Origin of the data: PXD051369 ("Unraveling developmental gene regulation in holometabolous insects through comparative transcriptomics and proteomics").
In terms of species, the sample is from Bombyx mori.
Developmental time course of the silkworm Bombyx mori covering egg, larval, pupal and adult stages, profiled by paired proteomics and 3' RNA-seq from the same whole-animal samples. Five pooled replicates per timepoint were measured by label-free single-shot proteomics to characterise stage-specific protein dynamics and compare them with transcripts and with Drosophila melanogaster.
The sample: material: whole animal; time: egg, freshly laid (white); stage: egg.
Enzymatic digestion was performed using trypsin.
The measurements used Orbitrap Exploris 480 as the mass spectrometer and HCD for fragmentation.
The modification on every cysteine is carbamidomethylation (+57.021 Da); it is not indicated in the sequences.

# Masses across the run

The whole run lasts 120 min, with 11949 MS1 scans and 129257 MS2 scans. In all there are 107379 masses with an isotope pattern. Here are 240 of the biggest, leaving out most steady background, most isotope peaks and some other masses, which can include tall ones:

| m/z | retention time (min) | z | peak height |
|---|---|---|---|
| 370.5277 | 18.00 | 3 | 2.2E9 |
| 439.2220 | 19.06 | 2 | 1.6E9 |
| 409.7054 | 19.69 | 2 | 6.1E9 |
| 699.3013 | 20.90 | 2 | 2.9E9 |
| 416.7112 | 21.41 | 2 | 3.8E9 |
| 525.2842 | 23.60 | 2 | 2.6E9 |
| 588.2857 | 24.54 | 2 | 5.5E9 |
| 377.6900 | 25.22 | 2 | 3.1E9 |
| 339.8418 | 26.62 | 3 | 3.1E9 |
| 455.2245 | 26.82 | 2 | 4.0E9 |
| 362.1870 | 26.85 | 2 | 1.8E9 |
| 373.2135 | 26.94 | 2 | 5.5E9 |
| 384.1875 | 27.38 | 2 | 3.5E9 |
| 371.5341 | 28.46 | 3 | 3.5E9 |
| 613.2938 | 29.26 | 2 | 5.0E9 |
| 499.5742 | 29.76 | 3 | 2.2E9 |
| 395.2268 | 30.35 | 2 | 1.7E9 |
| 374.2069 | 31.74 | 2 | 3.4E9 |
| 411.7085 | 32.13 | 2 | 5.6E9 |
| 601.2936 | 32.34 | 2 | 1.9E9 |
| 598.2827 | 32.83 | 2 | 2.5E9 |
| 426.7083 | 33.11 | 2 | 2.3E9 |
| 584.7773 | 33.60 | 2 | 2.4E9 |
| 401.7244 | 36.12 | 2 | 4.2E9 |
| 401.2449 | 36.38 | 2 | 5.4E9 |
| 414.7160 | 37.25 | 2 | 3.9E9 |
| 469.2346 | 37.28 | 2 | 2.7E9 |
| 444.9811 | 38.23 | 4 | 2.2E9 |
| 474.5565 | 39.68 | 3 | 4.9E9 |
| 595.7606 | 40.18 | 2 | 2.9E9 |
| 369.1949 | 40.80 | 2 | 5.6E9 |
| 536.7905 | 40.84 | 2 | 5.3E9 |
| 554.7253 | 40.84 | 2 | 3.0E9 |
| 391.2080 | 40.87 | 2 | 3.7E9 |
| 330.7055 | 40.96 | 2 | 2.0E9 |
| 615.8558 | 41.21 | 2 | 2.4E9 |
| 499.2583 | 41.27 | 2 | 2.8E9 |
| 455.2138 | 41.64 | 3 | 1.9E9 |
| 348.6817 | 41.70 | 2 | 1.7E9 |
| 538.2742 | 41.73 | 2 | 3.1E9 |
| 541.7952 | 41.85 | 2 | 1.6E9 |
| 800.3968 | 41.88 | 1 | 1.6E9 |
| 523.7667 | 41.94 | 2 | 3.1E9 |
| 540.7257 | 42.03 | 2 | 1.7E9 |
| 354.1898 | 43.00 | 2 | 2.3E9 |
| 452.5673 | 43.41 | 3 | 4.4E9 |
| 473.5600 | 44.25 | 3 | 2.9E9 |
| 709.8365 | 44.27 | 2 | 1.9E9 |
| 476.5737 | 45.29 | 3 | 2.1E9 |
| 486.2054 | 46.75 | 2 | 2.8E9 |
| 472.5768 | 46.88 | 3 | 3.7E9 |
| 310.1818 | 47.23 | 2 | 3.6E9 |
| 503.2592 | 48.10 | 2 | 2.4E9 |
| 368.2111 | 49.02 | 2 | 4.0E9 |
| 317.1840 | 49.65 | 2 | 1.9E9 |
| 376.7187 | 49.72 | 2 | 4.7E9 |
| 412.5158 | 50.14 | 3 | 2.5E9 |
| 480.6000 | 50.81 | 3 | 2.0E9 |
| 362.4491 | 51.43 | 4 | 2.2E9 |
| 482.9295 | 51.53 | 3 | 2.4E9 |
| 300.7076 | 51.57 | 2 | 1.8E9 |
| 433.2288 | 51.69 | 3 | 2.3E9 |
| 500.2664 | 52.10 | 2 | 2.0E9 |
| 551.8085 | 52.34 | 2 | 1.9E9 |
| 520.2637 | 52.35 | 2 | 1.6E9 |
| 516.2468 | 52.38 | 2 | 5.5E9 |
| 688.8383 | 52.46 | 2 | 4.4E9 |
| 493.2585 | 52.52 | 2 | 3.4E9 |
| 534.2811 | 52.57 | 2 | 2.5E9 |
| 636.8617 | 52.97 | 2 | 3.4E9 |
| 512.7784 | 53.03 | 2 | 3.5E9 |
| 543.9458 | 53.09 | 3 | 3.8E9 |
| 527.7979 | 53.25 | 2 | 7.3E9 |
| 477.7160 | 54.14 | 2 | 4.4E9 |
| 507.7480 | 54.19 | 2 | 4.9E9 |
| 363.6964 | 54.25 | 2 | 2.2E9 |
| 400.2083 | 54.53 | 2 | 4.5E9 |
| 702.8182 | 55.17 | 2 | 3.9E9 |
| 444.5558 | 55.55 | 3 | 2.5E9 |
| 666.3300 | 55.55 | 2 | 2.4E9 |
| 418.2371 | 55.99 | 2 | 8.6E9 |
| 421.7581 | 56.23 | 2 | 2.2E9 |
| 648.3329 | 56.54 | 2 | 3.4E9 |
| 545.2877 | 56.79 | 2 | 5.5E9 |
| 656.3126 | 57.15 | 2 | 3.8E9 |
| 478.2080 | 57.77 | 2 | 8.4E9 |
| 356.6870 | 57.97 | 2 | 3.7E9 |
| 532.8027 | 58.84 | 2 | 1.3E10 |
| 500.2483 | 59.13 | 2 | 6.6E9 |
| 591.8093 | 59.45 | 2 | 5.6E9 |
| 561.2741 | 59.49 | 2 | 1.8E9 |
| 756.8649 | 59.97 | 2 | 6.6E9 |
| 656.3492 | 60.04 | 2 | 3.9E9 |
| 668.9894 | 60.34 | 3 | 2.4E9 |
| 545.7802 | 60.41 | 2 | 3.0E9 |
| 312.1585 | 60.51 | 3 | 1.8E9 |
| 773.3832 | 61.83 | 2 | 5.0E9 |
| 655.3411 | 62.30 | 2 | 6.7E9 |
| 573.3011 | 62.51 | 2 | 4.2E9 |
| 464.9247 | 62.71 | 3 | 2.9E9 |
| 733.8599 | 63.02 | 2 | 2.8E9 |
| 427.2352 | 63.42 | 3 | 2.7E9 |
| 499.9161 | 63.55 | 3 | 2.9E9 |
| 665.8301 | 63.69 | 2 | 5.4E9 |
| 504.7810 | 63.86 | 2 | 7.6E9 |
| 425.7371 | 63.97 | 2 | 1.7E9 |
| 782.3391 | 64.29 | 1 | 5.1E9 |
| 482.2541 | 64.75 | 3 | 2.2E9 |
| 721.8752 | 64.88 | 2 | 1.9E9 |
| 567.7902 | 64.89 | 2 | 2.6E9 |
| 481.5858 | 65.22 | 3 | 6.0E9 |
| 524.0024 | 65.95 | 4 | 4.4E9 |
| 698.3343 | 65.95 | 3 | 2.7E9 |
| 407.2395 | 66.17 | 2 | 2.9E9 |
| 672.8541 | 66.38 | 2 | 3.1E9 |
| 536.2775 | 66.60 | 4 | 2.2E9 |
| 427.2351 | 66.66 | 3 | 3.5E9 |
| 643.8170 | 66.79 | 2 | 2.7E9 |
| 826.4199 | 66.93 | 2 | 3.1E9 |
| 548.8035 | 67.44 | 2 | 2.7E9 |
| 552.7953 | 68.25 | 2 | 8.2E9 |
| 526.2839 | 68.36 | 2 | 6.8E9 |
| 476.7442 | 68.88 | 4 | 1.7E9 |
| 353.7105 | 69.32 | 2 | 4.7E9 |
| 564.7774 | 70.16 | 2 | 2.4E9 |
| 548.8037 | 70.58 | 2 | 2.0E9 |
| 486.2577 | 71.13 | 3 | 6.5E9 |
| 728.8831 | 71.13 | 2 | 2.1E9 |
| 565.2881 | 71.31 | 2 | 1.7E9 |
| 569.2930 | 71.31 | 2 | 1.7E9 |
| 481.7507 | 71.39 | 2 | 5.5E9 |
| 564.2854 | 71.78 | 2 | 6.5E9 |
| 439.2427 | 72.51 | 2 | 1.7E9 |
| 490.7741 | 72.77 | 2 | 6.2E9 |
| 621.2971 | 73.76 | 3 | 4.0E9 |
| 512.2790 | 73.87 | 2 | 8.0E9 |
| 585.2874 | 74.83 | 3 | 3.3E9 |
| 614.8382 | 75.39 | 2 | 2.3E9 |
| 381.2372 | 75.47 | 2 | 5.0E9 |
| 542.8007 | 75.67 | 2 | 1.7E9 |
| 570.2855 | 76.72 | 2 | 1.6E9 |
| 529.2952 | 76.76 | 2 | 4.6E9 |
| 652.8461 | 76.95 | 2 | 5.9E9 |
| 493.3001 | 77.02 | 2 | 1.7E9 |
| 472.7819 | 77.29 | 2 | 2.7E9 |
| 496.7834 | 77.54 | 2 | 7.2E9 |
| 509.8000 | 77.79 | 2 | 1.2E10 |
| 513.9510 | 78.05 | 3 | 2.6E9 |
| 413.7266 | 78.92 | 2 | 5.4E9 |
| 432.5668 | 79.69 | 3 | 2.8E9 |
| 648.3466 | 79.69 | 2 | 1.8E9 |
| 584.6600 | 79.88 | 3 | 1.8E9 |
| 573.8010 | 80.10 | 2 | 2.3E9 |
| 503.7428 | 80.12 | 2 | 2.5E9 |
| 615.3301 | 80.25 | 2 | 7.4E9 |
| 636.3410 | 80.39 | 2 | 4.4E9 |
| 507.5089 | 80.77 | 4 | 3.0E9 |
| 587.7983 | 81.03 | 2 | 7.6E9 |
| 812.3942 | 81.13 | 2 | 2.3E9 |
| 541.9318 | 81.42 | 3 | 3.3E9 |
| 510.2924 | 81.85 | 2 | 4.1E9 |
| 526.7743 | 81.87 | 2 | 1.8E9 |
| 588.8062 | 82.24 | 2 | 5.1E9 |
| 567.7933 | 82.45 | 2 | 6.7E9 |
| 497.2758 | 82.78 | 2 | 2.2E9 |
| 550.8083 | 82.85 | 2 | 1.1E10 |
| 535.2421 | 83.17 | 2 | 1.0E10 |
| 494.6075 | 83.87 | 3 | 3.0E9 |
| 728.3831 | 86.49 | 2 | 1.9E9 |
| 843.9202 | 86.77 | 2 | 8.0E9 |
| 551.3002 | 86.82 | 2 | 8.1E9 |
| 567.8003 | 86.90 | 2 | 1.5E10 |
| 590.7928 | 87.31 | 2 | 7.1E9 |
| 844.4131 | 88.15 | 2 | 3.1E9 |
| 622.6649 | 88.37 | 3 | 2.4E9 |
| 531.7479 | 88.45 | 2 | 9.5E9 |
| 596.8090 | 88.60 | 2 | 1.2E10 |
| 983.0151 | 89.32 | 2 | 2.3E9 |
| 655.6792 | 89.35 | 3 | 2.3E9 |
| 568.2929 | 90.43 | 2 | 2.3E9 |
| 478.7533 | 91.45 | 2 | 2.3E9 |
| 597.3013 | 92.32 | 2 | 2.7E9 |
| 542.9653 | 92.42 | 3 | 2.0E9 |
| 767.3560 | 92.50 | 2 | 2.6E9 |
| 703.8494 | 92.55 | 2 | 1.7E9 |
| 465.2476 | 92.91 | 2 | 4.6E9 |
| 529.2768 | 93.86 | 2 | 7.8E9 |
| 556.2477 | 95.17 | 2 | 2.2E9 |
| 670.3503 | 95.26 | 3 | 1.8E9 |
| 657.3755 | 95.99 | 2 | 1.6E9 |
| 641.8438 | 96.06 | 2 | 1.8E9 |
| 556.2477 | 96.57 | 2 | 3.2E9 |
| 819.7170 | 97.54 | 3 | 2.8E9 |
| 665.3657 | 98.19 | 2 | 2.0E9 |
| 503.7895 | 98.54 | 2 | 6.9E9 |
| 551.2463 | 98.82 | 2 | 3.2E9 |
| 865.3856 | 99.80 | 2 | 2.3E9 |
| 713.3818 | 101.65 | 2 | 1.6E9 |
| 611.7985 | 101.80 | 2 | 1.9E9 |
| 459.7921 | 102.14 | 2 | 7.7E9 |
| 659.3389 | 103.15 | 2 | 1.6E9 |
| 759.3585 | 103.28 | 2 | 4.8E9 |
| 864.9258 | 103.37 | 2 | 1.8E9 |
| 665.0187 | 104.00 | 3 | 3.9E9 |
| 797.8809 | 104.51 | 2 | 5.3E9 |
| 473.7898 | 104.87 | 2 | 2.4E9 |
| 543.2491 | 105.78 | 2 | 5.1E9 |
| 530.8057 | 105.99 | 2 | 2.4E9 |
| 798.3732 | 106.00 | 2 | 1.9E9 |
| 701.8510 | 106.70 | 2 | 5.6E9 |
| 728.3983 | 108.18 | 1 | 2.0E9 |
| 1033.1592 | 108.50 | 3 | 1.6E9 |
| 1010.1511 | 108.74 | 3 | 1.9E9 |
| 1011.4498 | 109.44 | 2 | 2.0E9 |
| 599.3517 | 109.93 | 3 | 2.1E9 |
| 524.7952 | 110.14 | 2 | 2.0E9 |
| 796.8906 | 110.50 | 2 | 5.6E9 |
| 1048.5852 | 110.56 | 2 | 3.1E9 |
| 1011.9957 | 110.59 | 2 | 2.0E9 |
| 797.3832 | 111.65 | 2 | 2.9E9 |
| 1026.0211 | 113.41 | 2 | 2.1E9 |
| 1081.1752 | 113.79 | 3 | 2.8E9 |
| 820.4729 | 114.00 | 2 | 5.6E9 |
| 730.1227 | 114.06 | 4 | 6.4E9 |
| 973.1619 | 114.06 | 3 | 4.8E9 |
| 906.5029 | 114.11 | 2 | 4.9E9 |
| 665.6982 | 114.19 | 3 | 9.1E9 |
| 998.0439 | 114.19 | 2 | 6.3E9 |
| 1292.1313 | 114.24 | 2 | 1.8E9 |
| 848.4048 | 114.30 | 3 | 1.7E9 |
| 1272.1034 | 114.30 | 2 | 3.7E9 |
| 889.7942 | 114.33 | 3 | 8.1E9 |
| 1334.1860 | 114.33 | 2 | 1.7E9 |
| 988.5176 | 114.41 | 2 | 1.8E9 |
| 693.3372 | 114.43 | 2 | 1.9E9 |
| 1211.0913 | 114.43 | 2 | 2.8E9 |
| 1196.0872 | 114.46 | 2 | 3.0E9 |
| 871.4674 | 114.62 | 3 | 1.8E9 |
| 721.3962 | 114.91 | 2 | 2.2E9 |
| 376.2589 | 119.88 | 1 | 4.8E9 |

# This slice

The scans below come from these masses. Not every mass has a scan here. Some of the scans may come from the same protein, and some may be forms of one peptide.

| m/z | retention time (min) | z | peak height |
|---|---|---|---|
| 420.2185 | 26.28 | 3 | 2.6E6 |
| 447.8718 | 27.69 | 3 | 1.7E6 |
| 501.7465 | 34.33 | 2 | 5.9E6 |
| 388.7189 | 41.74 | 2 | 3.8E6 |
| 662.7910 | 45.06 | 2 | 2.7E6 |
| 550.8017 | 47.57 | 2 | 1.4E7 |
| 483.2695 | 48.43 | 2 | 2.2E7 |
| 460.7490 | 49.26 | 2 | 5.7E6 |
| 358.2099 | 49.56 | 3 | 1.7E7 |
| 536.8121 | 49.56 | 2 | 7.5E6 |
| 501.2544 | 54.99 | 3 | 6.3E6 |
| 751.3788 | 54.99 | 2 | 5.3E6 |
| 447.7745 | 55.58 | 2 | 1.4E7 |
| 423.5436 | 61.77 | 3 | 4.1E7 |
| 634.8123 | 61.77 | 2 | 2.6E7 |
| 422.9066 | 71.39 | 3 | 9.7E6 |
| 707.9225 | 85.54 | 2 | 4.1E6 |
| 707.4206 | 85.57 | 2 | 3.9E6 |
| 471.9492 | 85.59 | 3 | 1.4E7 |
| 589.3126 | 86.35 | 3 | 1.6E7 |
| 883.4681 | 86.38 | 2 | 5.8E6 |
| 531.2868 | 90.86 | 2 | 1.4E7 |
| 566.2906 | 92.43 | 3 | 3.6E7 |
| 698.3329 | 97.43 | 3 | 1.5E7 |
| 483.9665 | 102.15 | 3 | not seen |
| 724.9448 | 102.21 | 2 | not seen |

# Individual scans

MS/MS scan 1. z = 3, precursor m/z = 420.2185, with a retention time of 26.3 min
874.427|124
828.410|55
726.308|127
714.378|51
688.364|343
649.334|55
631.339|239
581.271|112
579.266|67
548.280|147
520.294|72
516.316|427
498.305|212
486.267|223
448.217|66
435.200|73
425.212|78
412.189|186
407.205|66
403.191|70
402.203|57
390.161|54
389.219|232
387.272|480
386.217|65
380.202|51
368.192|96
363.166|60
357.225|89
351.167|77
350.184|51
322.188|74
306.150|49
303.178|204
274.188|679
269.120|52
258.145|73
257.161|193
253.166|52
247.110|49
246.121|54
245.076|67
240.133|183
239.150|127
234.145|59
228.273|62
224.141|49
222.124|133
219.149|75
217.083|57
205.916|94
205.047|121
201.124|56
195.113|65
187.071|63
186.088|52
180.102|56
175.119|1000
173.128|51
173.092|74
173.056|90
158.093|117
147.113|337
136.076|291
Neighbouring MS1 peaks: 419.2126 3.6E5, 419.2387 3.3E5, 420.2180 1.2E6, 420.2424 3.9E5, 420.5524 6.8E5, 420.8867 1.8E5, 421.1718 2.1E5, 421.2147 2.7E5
Peak identities: 175.119 y_1, 274.188 y_2, 387.272 y_3, 516.316 y_4, 631.339 y_5, 688.364 y_6, 874.427 y_8, 257.161 b_2, 158.093 y_1-NH3, 498.305 y_4-H2O, 239.150 b_2-H2O, 240.133 b_2-NH3, 368.192 b_3-NH3, 425.212 b_4-NH3, 726.308 b_7-NH3, 363.166 b_7-H2O^2+, 357.225 a_3, 173.056 GD internal, 186.088 QG internal, 187.071 GE internal, 217.083 DE-CO internal, 245.076 DE internal
Best candidate: QKQGEGDEIVR [near certain]

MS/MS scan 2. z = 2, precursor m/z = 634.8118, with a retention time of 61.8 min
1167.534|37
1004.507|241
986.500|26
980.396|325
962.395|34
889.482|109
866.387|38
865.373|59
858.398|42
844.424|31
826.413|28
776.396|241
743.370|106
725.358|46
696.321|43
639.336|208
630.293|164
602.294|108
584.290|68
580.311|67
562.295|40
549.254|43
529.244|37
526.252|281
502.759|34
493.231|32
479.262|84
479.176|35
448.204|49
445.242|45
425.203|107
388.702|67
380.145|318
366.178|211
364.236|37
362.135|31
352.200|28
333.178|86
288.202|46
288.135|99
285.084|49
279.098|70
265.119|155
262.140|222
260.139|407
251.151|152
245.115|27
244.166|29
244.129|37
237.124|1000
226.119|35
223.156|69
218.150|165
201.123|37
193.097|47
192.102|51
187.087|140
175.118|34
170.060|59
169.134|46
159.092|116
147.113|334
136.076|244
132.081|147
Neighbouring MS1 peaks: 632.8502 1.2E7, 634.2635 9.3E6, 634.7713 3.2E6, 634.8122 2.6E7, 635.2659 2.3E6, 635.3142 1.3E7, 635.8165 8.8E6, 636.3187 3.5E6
Peak identities: 147.113 y_1, 262.140 y_2, 425.203 y_3, 526.252 y_4, 639.336 y_5, 776.396 y_6, 388.702 y_6^2+, 889.482 y_7, 445.242 y_7^2+, 1004.507 y_8, 502.759 y_8^2+, 584.290 y_9^2+, 265.119 b_2, 380.145 b_3, 493.231 b_4, 630.293 b_5, 743.370 b_6, 844.424 b_7, 244.129 y_2-H2O, 245.115 y_2-NH3, 986.500 y_8-H2O, 362.135 b_3-H2O, 725.358 b_6-H2O, 826.413 b_7-H2O, 237.124 a_2, 602.294 a_5, 223.156 LH-CO internal, 251.151 LH internal, 279.098 YD internal, 352.200 HIT internal, 364.236 LHI internal, 366.178 DLH internal, 479.262 DLHI internal, 529.244 YDLH internal, 136.076 Imm-Y
Best candidate: TYDLHITYDK [near certain]

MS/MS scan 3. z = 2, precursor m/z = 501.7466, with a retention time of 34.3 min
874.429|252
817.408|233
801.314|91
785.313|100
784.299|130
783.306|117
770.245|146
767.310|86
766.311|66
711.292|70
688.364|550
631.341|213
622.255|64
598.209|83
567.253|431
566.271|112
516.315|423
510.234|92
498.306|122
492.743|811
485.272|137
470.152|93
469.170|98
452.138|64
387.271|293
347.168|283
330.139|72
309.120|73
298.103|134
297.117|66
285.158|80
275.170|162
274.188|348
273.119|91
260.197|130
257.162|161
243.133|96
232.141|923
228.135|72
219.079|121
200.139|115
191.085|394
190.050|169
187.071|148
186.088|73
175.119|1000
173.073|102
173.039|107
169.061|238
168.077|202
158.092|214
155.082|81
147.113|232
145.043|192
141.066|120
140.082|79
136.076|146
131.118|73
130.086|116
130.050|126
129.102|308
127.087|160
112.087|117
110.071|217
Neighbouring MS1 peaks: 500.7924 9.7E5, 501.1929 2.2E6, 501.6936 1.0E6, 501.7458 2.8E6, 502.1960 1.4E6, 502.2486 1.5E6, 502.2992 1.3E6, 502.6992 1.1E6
Against scan 1, this peptide measures about 256.16 Da lighter. Shared peaks include scan 1's y_1, y_2, y_3, y_4, y_5, y_6 and y_8.
Peak identities: 175.119 y_1, 274.188 y_2, 387.271 y_3, 516.315 y_4, 631.341 y_5, 688.364 y_6, 817.408 y_7, 874.429 y_8, 186.088 b_2, 257.162 y_2-NH3, 498.306 y_4-H2O, 168.077 b_2-H2O, 169.061 b_2-NH3, 297.117 b_3-H2O, 298.103 b_3-NH3, 469.170 b_5-H2O, 470.152 b_5-NH3, 598.209 b_6-H2O, 711.292 b_7-H2O, 158.092 a_2, 492.743 prec-H2O^2+, 187.071 GE internal, 243.133 EI internal, 112.087 Imm-R-NH3
Best candidate: QGEGDEIVR [near certain]

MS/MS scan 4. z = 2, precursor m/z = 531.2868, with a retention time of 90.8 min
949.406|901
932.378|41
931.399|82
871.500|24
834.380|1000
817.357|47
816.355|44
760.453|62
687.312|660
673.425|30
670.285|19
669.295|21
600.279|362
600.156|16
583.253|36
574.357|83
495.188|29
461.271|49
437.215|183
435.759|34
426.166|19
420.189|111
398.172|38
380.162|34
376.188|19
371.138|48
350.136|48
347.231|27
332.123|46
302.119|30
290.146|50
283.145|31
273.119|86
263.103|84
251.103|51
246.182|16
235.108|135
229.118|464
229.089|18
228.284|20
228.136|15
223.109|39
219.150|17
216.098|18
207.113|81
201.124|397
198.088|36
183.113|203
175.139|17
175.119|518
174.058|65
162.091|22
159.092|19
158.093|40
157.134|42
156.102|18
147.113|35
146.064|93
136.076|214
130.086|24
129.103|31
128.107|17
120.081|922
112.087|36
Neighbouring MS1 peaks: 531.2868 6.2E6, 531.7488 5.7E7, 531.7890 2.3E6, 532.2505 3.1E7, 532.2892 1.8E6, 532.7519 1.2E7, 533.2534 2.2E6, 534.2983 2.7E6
Peak identities: 147.113 y_1, 246.182 y_2, 347.231 y_3, 461.271 y_4, 574.357 y_5, 673.425 y_6, 760.453 y_7, 174.058 b_1, 302.119 b_2, 129.103 y_1-H2O, 130.086 y_1-NH3, 871.500 y_8-NH3, 435.759 y_8-H2O^2+, 371.138 b_3-H2O, 146.064 a_1
Best candidate: (+42.01)-MQSVINTVK [very likely]
Apparently also in the isolation window: IDFSYFDR (2+), giving 175.119 y_1, 229.118 b_2, 290.146 y_2, 376.188 b_3, 437.215 y_3, 600.279 y_4, 687.312 y_5, 834.380 y_6, 949.406 y_7

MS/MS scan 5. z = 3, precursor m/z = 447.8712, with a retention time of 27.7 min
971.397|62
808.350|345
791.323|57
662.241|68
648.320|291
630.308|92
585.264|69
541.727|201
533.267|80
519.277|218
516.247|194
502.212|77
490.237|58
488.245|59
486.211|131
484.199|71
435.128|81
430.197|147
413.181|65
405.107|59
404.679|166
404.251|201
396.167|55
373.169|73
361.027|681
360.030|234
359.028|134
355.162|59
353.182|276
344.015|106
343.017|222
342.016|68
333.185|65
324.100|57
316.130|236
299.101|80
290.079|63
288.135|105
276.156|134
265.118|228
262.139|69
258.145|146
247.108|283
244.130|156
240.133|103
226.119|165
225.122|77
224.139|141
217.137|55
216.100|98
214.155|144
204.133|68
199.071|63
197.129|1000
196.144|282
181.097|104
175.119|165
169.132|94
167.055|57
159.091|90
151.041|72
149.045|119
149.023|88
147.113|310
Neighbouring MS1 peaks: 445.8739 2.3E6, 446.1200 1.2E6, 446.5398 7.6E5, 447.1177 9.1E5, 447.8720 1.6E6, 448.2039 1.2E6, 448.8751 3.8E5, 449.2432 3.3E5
Peak identities: 147.113 y_1, 276.156 y_2, 404.251 y_3, 519.277 y_4, 648.320 y_5, 808.350 y_6, 404.679 y_6^2+, 486.211 y_7^2+, 258.145 y_2-H2O, 630.308 y_5-H2O, 791.323 y_6-NH3, 396.167 y_6-NH3^2+, 541.727 y_8-H2O^2+, 224.139 b_2-H2O, 225.122 b_2-NH3, 353.182 b_3-H2O, 516.247 b_4-H2O, 214.155 a_2, 405.107 CED internal, 502.212 EDKE internal
Best candidate: QIEYCEDKEK [near certain]

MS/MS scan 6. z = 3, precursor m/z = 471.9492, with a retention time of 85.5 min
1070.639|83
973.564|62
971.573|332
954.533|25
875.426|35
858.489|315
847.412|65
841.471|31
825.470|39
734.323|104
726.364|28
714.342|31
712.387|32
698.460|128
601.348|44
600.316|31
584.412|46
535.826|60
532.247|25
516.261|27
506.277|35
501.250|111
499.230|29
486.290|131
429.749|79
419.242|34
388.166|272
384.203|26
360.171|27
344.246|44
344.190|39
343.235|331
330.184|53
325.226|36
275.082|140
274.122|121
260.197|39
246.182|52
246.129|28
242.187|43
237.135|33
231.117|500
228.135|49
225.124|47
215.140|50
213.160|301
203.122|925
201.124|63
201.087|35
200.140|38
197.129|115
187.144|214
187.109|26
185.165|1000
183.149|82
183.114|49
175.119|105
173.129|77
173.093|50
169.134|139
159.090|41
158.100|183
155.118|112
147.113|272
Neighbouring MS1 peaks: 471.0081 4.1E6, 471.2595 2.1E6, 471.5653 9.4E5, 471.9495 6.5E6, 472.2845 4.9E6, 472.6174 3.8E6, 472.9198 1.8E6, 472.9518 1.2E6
Peak identities: 147.113 y_1, 246.182 y_2, 343.235 y_3, 584.412 y_5, 698.460 y_6, 858.489 y_7, 429.749 y_7^2+, 971.573 y_8, 486.290 y_8^2+, 1070.639 y_9, 535.826 y_9^2+, 601.348 y_10^2+, 213.160 b_2, 325.226 y_3-H2O, 185.165 a_2, 169.134 PV-CO internal, 197.129 PV internal, 200.140 NL-CO internal, 203.122 VM-CO internal, 228.135 NL internal, 231.117 VM internal, 242.187 LK internal, 246.129 LC-CO internal, 274.122 LC internal, 275.082 CN internal, 330.184 VMV internal, 388.166 LCN internal, 501.250 LCNL internal, 516.261 CNLK internal
Best candidate: IVMVLCNLKPVK [near certain]

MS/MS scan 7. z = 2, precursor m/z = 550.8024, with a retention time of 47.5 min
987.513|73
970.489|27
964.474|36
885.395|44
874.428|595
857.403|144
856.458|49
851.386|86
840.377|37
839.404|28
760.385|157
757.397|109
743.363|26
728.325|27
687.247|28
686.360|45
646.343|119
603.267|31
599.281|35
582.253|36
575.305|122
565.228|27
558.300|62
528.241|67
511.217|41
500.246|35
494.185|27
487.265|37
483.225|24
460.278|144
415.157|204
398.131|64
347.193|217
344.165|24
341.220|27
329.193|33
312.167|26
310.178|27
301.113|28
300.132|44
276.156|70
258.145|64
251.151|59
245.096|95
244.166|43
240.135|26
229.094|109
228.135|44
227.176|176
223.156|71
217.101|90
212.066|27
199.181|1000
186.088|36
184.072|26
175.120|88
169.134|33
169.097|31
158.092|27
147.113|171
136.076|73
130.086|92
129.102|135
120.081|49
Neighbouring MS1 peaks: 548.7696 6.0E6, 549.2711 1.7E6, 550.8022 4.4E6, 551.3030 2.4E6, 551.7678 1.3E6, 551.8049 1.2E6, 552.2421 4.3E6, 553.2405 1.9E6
Peak identities: 147.113 y_1, 276.156 y_2, 347.193 y_3, 460.278 y_4, 575.305 y_5, 646.343 y_6, 760.385 y_7, 874.428 y_8, 987.513 y_9, 227.176 b_2, 341.220 b_3, 129.102 y_1-H2O, 130.086 y_1-NH3, 258.145 y_2-H2O, 743.363 y_7-NH3, 857.403 y_8-NH3, 970.489 y_9-NH3, 199.181 a_2, 158.092 NA-CO internal, 186.088 NA internal, 228.135 IN internal, 229.094 NN internal, 300.132 NNA internal, 301.113 NAD internal, 415.157 NNAD internal
Best candidate: LINNADIAEK [near certain]

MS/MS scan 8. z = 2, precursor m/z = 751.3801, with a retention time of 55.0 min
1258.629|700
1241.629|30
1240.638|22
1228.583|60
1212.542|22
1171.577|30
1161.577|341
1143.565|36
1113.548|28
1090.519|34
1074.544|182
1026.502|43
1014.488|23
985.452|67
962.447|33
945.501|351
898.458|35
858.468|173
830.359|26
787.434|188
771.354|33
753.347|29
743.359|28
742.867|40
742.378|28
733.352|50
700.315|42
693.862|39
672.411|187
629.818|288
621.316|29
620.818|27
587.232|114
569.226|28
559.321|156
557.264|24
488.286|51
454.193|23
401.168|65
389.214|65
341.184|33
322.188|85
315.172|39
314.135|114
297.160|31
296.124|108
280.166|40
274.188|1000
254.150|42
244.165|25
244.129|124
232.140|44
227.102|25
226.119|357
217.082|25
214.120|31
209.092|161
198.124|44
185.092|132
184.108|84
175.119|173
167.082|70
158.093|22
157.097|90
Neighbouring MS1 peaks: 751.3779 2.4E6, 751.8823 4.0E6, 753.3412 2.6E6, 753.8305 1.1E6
Peak identities: 175.119 y_1, 274.188 y_2, 389.214 y_3, 488.286 y_4, 559.321 y_5, 672.411 y_6, 787.434 y_7, 858.468 y_8, 945.501 y_9, 1074.544 y_10, 1161.577 y_11, 1258.629 y_12, 629.818 y_12^2+, 693.862 y_13^2+, 244.129 b_2, 341.184 b_3, 557.264 b_5, 830.359 b_8, 1014.488 b_10, 1113.548 b_11, 1228.583 b_12, 158.093 y_1-NH3, 1143.565 y_11-H2O, 620.818 y_12-H2O^2+, 226.119 b_2-H2O, 227.102 b_2-NH3, 742.378 prec-H2O^2+, 742.867 prec-NH3^2+, 157.097 PS-CO internal, 167.082 PS-H2O internal, 185.092 PS internal, 217.082 SE internal, 296.124 PSE-H2O internal, 314.135 PSE internal, 401.168 PSES internal, 587.232 PSESAD internal, 621.316 y_12-H2O^2+ iso1
Best candidate: DKPSESADIAVDVR [near certain]

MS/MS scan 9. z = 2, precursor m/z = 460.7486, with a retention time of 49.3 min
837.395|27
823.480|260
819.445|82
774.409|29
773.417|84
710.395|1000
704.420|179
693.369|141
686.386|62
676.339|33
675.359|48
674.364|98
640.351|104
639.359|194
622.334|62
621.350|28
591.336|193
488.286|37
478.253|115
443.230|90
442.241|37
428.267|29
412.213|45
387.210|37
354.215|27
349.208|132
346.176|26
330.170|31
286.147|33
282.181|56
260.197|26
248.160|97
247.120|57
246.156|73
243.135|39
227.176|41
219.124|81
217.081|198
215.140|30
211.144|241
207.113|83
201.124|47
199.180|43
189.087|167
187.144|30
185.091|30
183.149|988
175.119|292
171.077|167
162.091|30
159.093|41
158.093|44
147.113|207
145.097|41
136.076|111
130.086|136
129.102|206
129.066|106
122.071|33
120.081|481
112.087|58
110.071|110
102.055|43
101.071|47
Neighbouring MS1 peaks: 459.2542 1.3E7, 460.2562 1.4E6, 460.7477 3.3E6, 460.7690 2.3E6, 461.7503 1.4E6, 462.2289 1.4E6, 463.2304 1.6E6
Peak identities: 147.113 y_1, 248.160 y_2, 349.208 y_3, 478.253 y_4, 591.336 y_5, 704.420 y_6, 819.445 y_7, 217.081 b_2, 330.170 b_3, 129.102 y_1-H2O, 130.086 y_1-NH3, 189.087 a_2, 102.055 Imm-E
Best candidate: TDLLETTK [near certain]

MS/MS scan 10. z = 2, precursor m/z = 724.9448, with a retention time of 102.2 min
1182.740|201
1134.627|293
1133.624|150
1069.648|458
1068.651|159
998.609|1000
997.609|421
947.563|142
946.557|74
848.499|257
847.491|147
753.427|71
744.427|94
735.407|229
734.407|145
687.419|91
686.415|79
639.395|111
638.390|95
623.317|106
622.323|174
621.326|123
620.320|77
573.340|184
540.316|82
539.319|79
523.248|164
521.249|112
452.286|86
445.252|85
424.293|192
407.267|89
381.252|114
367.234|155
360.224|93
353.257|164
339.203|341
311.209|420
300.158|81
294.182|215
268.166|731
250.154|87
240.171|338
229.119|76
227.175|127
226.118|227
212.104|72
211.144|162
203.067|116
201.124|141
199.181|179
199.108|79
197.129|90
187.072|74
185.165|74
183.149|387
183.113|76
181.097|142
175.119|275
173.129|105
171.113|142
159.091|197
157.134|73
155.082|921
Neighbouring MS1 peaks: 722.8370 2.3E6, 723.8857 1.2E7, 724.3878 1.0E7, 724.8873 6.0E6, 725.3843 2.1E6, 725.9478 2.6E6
Peak identities: 360.224 y_3, 573.340 y_5, 686.415 y_6, 997.609 y_9, 1068.651 y_10, 155.082 b_2, 268.166 b_3, 381.252 b_4, 452.286 b_5, 639.395 y_12-NH3^2+, 687.419 y_13-H2O^2+, 250.154 b_3-H2O, 240.171 a_3, 353.257 a_4, 424.293 a_5, 539.319 PTLIN internal, 638.390 PTLINV internal
Best candidate: GPIIAPTLINVNVK [near certain]

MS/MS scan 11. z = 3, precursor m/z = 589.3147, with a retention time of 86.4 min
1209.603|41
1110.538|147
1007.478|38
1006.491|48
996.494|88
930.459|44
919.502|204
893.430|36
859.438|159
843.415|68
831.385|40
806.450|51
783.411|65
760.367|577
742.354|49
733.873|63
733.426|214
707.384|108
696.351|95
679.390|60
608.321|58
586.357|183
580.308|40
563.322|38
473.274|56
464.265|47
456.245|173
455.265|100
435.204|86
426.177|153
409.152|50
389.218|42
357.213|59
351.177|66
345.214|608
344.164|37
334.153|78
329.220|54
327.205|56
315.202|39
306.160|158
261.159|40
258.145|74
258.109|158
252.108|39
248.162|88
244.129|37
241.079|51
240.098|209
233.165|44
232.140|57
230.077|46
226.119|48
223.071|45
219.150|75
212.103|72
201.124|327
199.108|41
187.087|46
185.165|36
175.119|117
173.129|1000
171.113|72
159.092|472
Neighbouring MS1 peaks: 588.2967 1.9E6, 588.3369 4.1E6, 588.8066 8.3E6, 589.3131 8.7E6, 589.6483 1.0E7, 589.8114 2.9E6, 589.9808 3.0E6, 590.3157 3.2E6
Peak identities: 175.119 y_1, 306.160 y_2, 435.204 y_3, 760.367 y_6, 859.438 y_7, 996.494 y_8, 1110.538 y_9, 1209.603 y_10, 733.873 y_13^2+, 783.411 y_14^2+, 201.124 b_2, 742.354 y_6-H2O, 173.129 a_2, 226.119 VSG-H2O internal, 244.129 VSG internal, 258.145 SGL internal, 327.205 LVN internal, 351.177 VNH internal, 357.213 VSGL internal, 464.265 LVNH internal
Best candidate: TVVSGLVNHVPIDEMR [near certain]
Apparently also in the isolation window: EQWFLQPTK (2+), giving 248.162 y_2, 258.109 b_2, 345.214 y_3, 473.274 y_4, 586.357 y_5, 733.426 y_6, 919.502 y_7

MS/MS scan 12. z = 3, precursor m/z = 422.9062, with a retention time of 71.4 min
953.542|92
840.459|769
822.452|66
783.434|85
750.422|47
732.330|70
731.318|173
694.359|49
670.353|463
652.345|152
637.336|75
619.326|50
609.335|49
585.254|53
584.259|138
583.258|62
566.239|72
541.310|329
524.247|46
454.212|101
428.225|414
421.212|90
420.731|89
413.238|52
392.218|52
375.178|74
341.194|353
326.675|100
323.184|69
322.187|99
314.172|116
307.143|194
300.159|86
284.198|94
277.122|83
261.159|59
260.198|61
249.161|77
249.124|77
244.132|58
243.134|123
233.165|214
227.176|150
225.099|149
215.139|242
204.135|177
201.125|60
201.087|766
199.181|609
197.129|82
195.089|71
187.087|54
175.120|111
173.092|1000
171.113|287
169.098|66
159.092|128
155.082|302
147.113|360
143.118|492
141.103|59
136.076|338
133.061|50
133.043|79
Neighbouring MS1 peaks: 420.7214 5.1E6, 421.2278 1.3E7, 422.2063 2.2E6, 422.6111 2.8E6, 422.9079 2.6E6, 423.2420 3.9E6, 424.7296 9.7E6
Peak identities: 147.113 y_1, 204.135 y_2, 341.194 y_3, 428.225 y_4, 541.310 y_5, 670.353 y_6, 783.434 y_7, 392.218 y_7^2+, 840.459 y_8, 420.731 y_8^2+, 953.542 y_9, 201.087 b_2, 314.172 b_3, 323.184 y_3-H2O, 652.345 y_6-H2O, 326.675 y_6-H2O^2+, 822.452 y_8-H2O, 173.092 a_2, 143.118 IG-CO internal, 171.113 IG internal, 195.089 HG internal, 199.181 LI-CO internal, 201.125 IS internal, 215.139 EL-CO internal, 225.099 SH internal, 227.176 LI internal, 243.134 EL internal, 284.198 LIG internal, 413.238 ELIG internal
Best candidate: AELIGLEISHGK [near certain]

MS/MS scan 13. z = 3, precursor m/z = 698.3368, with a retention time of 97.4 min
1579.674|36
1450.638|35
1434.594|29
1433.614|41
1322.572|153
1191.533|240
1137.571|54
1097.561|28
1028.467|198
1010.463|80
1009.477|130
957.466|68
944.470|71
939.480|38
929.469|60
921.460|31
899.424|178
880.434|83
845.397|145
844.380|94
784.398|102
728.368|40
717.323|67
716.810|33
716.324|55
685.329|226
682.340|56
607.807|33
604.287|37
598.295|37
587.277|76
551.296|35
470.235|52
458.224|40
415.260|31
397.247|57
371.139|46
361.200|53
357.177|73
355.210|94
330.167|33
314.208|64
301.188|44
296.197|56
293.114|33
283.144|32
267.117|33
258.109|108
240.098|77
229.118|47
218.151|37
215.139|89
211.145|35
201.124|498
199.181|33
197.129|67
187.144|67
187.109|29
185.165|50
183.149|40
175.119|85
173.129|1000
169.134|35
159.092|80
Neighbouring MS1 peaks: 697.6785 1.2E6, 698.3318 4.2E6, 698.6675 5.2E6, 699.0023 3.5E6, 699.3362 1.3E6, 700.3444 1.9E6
Peak identities: 218.151 y_2, 355.210 y_3, 470.235 y_4, 598.295 y_5, 685.329 y_6, 784.398 y_7, 899.424 y_8, 1028.467 y_9, 1191.533 y_10, 1322.572 y_11, 1450.638 y_12, 1579.674 y_13, 201.124 b_2, 314.208 b_3, 415.260 b_4, 1010.463 y_9-H2O, 1433.614 y_12-NH3, 716.810 y_12-H2O^2+, 296.197 b_3-H2O, 397.247 b_4-H2O, 173.129 a_2, 187.109 VS internal, 187.144 LT-CO internal, 197.129 LT-H2O internal, 215.139 LT internal, 229.118 VE internal, 240.098 EQ-H2O internal, 258.109 EQ internal, 293.114 YE internal, 330.167 TVE internal, 357.177 VEQ internal, 458.224 TVEQ internal
Best candidate: SLLTVEQMYEDVSQDHAK [near certain]

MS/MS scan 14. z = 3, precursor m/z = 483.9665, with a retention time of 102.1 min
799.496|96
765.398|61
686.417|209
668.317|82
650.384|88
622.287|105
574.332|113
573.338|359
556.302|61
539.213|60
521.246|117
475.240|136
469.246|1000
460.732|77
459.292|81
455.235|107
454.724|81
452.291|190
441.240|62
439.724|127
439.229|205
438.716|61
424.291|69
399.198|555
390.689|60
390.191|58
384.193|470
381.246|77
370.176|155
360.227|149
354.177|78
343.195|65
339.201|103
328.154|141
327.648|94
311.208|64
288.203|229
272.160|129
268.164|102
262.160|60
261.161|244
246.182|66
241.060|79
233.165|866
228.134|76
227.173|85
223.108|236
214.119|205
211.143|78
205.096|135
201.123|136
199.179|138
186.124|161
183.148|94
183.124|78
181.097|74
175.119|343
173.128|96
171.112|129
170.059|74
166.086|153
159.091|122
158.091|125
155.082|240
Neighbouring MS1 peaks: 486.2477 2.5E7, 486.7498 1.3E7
Peak identities: 246.182 y_2, 360.227 y_3, 459.292 y_4, 573.338 y_5, 686.417 y_6, 799.496 y_7, 155.082 b_2, 268.164 b_3, 381.246 b_4, 452.291 b_5, 650.384 b_7, 343.195 y_3-NH3, 556.302 y_5-NH3, 424.291 a_5
Best candidate: GPIIAPTLINVNVK at M+1 [near certain]

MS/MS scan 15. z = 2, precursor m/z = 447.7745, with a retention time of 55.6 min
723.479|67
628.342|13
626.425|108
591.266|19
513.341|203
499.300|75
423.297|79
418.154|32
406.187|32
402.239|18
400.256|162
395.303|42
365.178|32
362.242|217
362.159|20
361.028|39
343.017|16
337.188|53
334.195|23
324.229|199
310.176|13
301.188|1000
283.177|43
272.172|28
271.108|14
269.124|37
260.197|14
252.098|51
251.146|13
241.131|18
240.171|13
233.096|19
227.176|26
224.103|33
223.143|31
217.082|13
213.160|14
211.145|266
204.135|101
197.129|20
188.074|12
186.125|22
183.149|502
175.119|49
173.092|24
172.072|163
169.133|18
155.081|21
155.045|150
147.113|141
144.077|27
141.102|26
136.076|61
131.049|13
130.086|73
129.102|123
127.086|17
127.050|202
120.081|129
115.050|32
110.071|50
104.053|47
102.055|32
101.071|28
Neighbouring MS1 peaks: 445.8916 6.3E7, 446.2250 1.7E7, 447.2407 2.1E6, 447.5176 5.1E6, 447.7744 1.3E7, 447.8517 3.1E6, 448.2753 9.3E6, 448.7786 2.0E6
Peak identities: 147.113 y_1, 204.135 y_2, 301.188 y_3, 400.256 y_4, 513.341 y_5, 626.425 y_6, 723.479 y_7, 362.242 y_7^2+, 172.072 b_2, 269.124 b_3, 129.102 y_1-H2O, 130.086 y_1-NH3, 186.125 y_2-H2O, 283.177 y_3-H2O, 155.045 b_2-NH3, 252.098 b_3-NH3, 365.178 b_4-NH3, 144.077 a_2, 241.131 a_3, 127.086 PG-CO internal, 155.081 PG internal, 169.133 VP-CO internal, 183.149 PI-CO internal, 197.129 VP internal, 211.145 PI internal, 213.160 IV internal, 227.176 II internal, 324.229 PII internal, 423.297 PIIV internal
Best candidate: GNPIIVPGK [near certain]

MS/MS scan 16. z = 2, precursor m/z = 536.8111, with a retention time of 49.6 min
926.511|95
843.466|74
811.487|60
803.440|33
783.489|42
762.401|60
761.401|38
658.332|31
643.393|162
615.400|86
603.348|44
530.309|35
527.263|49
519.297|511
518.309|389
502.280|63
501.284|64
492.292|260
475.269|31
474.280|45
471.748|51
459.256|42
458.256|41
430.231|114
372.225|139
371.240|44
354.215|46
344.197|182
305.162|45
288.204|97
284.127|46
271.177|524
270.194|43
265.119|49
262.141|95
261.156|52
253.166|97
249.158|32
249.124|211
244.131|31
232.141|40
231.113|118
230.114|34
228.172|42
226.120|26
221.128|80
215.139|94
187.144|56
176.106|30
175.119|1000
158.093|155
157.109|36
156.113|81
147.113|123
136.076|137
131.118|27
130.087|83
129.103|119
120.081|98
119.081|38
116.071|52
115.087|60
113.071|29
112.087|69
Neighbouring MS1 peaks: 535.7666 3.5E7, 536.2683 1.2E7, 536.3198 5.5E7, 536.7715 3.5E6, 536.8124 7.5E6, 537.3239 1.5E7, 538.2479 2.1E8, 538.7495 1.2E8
Peak identities: 147.113 y_1, 262.141 y_2, 430.231 y_4, 803.440 y_7, 270.194 b_2, 530.309 b_4, 643.393 b_5, 811.487 b_7, 926.511 b_8, 129.103 y_1-H2O, 130.087 y_1-NH3, 244.131 y_2-H2O, 253.166 b_2-NH3, 615.400 a_5, 783.489 a_7, 112.087 Imm-R-NH3, 136.076 Imm-Y
Best candidate: IRPYLPADK [near certain]

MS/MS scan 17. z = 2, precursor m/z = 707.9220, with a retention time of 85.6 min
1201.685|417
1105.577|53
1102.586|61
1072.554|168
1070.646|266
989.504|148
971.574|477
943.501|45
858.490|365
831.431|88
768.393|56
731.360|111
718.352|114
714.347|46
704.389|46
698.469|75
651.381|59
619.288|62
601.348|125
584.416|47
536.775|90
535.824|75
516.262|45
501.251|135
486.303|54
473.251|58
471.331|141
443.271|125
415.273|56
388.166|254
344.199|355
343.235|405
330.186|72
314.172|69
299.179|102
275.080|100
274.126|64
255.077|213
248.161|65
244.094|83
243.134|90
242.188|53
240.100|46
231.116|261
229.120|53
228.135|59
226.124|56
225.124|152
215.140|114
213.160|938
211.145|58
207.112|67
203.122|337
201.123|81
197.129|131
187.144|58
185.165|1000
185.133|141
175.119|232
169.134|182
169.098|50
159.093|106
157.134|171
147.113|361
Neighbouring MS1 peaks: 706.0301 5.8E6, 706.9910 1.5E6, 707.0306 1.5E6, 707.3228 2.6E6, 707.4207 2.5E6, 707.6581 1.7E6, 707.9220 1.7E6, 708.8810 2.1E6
Peak identities: 147.113 y_1, 343.235 y_3, 471.331 y_4, 584.416 y_5, 858.490 y_7, 971.574 y_8, 1070.646 y_9, 535.824 y_9^2+, 1201.685 y_10, 601.348 y_10^2+, 213.160 b_2, 344.199 b_3, 443.271 b_4, 185.165 a_2, 415.273 a_4, 169.134 PV-CO internal, 197.129 PV internal, 203.122 VM-CO internal, 228.135 NL internal, 231.116 VM internal, 242.188 LK internal, 275.080 CN internal, 330.186 VMV internal, 388.166 LCN internal, 501.251 LCNL internal, 516.262 CNLK internal
Best candidate: IVMVLCNLKPVK at M+1 [near certain]

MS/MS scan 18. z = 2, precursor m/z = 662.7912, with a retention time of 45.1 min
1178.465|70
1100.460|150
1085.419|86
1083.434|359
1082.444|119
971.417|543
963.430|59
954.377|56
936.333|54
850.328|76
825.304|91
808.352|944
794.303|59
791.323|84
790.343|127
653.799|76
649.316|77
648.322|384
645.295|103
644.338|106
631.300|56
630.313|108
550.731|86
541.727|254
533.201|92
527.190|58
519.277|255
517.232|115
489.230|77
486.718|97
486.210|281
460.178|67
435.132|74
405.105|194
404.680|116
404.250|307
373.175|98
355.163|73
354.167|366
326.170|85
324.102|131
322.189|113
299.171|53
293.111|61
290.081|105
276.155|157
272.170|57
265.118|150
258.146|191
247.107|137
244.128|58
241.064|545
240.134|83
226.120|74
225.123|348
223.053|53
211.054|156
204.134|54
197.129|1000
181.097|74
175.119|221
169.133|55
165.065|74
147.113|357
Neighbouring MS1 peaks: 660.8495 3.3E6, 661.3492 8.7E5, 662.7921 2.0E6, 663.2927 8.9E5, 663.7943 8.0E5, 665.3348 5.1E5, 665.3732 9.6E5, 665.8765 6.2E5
Against scan 5, the neutral mass is about 17.02 Da lighter. Recurring here: scan 5's y_1, y_2, y_3, y_4, y_5, y_6, y_6^2+ and y_7^2+.
Peak identities: 147.113 y_1, 276.155 y_2, 404.250 y_3, 519.277 y_4, 648.322 y_5, 808.352 y_6, 404.680 y_6^2+, 971.417 y_7, 486.210 y_7^2+, 1100.460 y_8, 550.731 y_8^2+, 225.123 b_2, 354.167 b_3, 517.232 b_4, 1178.465 b_9, 258.146 y_2-H2O, 630.313 y_5-H2O, 631.300 y_5-NH3, 790.343 y_6-H2O, 791.323 y_6-NH3, 1082.444 y_8-H2O, 1083.434 y_8-NH3, 541.727 y_8-H2O^2+, 197.129 a_2, 326.170 a_3, 244.128 DK internal, 265.118 EY-CO internal, 290.081 CE internal, 293.111 EY internal, 324.102 YC internal, 355.163 EDK-H2O internal, 373.175 EDK internal, 405.105 CED internal, 533.201 CEDK internal
Best candidate: (-17.03)-QIEYCEDKEK [near certain]

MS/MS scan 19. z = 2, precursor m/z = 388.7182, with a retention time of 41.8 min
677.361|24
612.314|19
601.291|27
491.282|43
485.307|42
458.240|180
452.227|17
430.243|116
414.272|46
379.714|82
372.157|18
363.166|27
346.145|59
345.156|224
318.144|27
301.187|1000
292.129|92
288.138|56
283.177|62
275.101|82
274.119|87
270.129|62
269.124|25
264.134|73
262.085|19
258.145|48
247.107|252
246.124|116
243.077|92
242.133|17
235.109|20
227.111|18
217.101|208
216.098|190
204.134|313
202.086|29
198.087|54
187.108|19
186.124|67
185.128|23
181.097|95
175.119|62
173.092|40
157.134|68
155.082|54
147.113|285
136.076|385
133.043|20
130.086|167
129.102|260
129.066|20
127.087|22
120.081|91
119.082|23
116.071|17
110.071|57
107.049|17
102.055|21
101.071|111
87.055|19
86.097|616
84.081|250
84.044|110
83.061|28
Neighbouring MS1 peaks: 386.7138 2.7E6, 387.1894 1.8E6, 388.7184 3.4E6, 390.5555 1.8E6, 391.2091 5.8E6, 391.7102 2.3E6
Peak identities: 147.113 y_1, 204.134 y_2, 301.187 y_3, 414.272 y_4, 485.307 y_5, 292.129 b_2, 363.166 b_3, 129.102 y_1-H2O, 130.086 y_1-NH3, 186.124 y_2-H2O, 187.108 y_2-NH3, 283.177 y_3-H2O, 274.119 b_2-H2O, 275.101 b_2-NH3, 345.156 b_3-H2O, 458.240 b_4-H2O, 612.314 b_6-H2O, 101.071 a_1, 264.134 a_2, 379.714 prec-H2O^2+, 127.087 PG-CO internal, 155.082 PG internal, 157.134 AI-CO internal, 185.128 AI internal, 235.109 YA internal, 84.044 Imm-Q-NH3, 84.081 Imm-K-NH3, 86.097 Imm-L/I, 136.076 Imm-Y
Best candidate: QYAIPGK [near certain]

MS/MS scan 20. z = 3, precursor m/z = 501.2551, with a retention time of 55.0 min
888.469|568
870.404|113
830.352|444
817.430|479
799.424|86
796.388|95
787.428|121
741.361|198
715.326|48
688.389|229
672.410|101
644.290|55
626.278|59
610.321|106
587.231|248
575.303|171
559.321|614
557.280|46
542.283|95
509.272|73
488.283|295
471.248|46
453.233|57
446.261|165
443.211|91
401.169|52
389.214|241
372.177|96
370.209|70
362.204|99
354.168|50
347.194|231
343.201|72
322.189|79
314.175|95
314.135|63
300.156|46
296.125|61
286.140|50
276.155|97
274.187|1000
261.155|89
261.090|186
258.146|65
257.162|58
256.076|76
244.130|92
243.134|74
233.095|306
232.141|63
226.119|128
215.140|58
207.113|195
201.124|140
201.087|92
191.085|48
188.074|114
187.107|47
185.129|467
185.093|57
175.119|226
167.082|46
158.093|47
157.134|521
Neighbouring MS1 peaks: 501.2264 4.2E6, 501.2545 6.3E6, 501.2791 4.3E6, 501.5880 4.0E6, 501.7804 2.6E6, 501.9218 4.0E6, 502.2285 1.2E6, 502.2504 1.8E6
The same neutral mass as scan 8, in a different charge state and at about the same time. Recurring here: scan 8's b_8, y_1, y_2, y_3, y_4, y_5, y_6 and y_7.
Peak identities: 175.119 y_1, 274.187 y_2, 389.214 y_3, 488.283 y_4, 559.321 y_5, 672.410 y_6, 787.428 y_7, 244.130 b_2, 644.290 b_6, 715.326 b_7, 830.352 b_8, 557.280 b_11^2+, 158.093 y_1-NH3, 257.162 y_2-NH3, 226.119 b_2-H2O, 626.278 b_6-H2O, 314.135 b_6-NH3^2+, 286.140 AVD internal, 300.156 ADI internal, 401.169 PSES internal, 587.231 PSESAD internal
Best candidate: DKPSESADIAVDVR [near certain]
Apparently also in the isolation window: IAELEVAEK (2+), giving 185.129 b_2, 276.155 y_2, 347.194 y_3, 446.261 y_4, 575.303 y_5, 688.389 y_6, 817.430 y_7, 888.469 y_8

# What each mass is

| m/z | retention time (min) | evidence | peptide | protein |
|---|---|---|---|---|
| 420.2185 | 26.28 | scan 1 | QKQGEGDEIVR | Ubiquitin-like-conjugating enzyme ATG3 (B7TYK4) |
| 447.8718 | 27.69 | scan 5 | QIEYCEDKEK | Ubiquitin-like-conjugating enzyme ATG3 (B7TYK4) |
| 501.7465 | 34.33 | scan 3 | QGEGDEIVR | Ubiquitin-like-conjugating enzyme ATG3 (B7TYK4) |
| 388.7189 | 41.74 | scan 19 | QYAIPGK | Endothelial-monocyte activating polypeptide II (Q2F6A4) |
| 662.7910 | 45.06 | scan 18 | (-17.03)-QIEYCEDKEK | Ubiquitin-like-conjugating enzyme ATG3 (B7TYK4) |
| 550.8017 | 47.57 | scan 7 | LINNADIAEK | Endothelial-monocyte activating polypeptide II (Q2F6A4) |
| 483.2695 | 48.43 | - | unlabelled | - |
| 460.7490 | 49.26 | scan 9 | TDLLETTK | Endothelial-monocyte activating polypeptide II (Q2F6A4) |
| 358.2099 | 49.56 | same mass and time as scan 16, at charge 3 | IRPYLPADK | Ubiquitin-like-conjugating enzyme ATG3 (B7TYK4) |
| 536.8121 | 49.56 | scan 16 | IRPYLPADK | Ubiquitin-like-conjugating enzyme ATG3 (B7TYK4) |
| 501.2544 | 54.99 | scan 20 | DKPSESADIAVDVR | Endothelial-monocyte activating polypeptide II (Q2F6A4) |
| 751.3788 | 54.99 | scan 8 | DKPSESADIAVDVR | Endothelial-monocyte activating polypeptide II (Q2F6A4) |
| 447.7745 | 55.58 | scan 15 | GNPIIVPGK | Endothelial-monocyte activating polypeptide II (Q2F6A4) |
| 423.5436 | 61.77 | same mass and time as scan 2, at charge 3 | TYDLHITYDK | Ubiquitin-like-conjugating enzyme ATG3 (B7TYK4) |
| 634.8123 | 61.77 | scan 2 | TYDLHITYDK | Ubiquitin-like-conjugating enzyme ATG3 (B7TYK4) |
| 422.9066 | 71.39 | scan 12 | AELIGLEISHGK | Endothelial-monocyte activating polypeptide II (Q2F6A4) |
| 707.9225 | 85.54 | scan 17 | IVMVLCNLKPVK at M+1 | Endothelial-monocyte activating polypeptide II (Q2F6A4) |
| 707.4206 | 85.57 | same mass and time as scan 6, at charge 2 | IVMVLCNLKPVK | Endothelial-monocyte activating polypeptide II (Q2F6A4) |
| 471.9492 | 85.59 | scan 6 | IVMVLCNLKPVK | Endothelial-monocyte activating polypeptide II (Q2F6A4) |
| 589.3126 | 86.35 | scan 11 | TVVSGLVNHVPIDEMR | Endothelial-monocyte activating polypeptide II (Q2F6A4) |
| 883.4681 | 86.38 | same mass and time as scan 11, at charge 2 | TVVSGLVNHVPIDEMR | Endothelial-monocyte activating polypeptide II (Q2F6A4) |
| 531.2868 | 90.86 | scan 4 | (+42.01)-MQSVINTVK | Ubiquitin-like-conjugating enzyme ATG3 (B7TYK4) |
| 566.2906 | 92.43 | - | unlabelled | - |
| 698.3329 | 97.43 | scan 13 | SLLTVEQMYEDVSQDHAK | Ubiquitin-like-conjugating enzyme ATG3 (B7TYK4) |
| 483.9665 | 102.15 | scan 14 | GPIIAPTLINVNVK at M+1 | Endothelial-monocyte activating polypeptide II (Q2F6A4) |
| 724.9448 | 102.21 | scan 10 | GPIIAPTLINVNVK | Endothelial-monocyte activating polypeptide II (Q2F6A4) |

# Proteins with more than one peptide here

- Scans 1, 2, 3, 4, 5, 13, 16 and 18: 7 peptides of Ubiquitin-like-conjugating enzyme ATG3 (100216351, B7TYK4). These scans cover residues 1-9, 63-71, 87-96, 194-204, 207-216 and 233-250 of its 323 residues.
- Scans 6, 7, 8, 9, 10, 11, 12, 14, 15, 17, 19 and 20: 9 peptides of Endothelial-monocyte activating polypeptide II (692809, Q2F6A4). These scans cover residues 19-28, 68-79, 81-95, 127-140, 175-190, 193-204 and 277-299 of its 299 residues.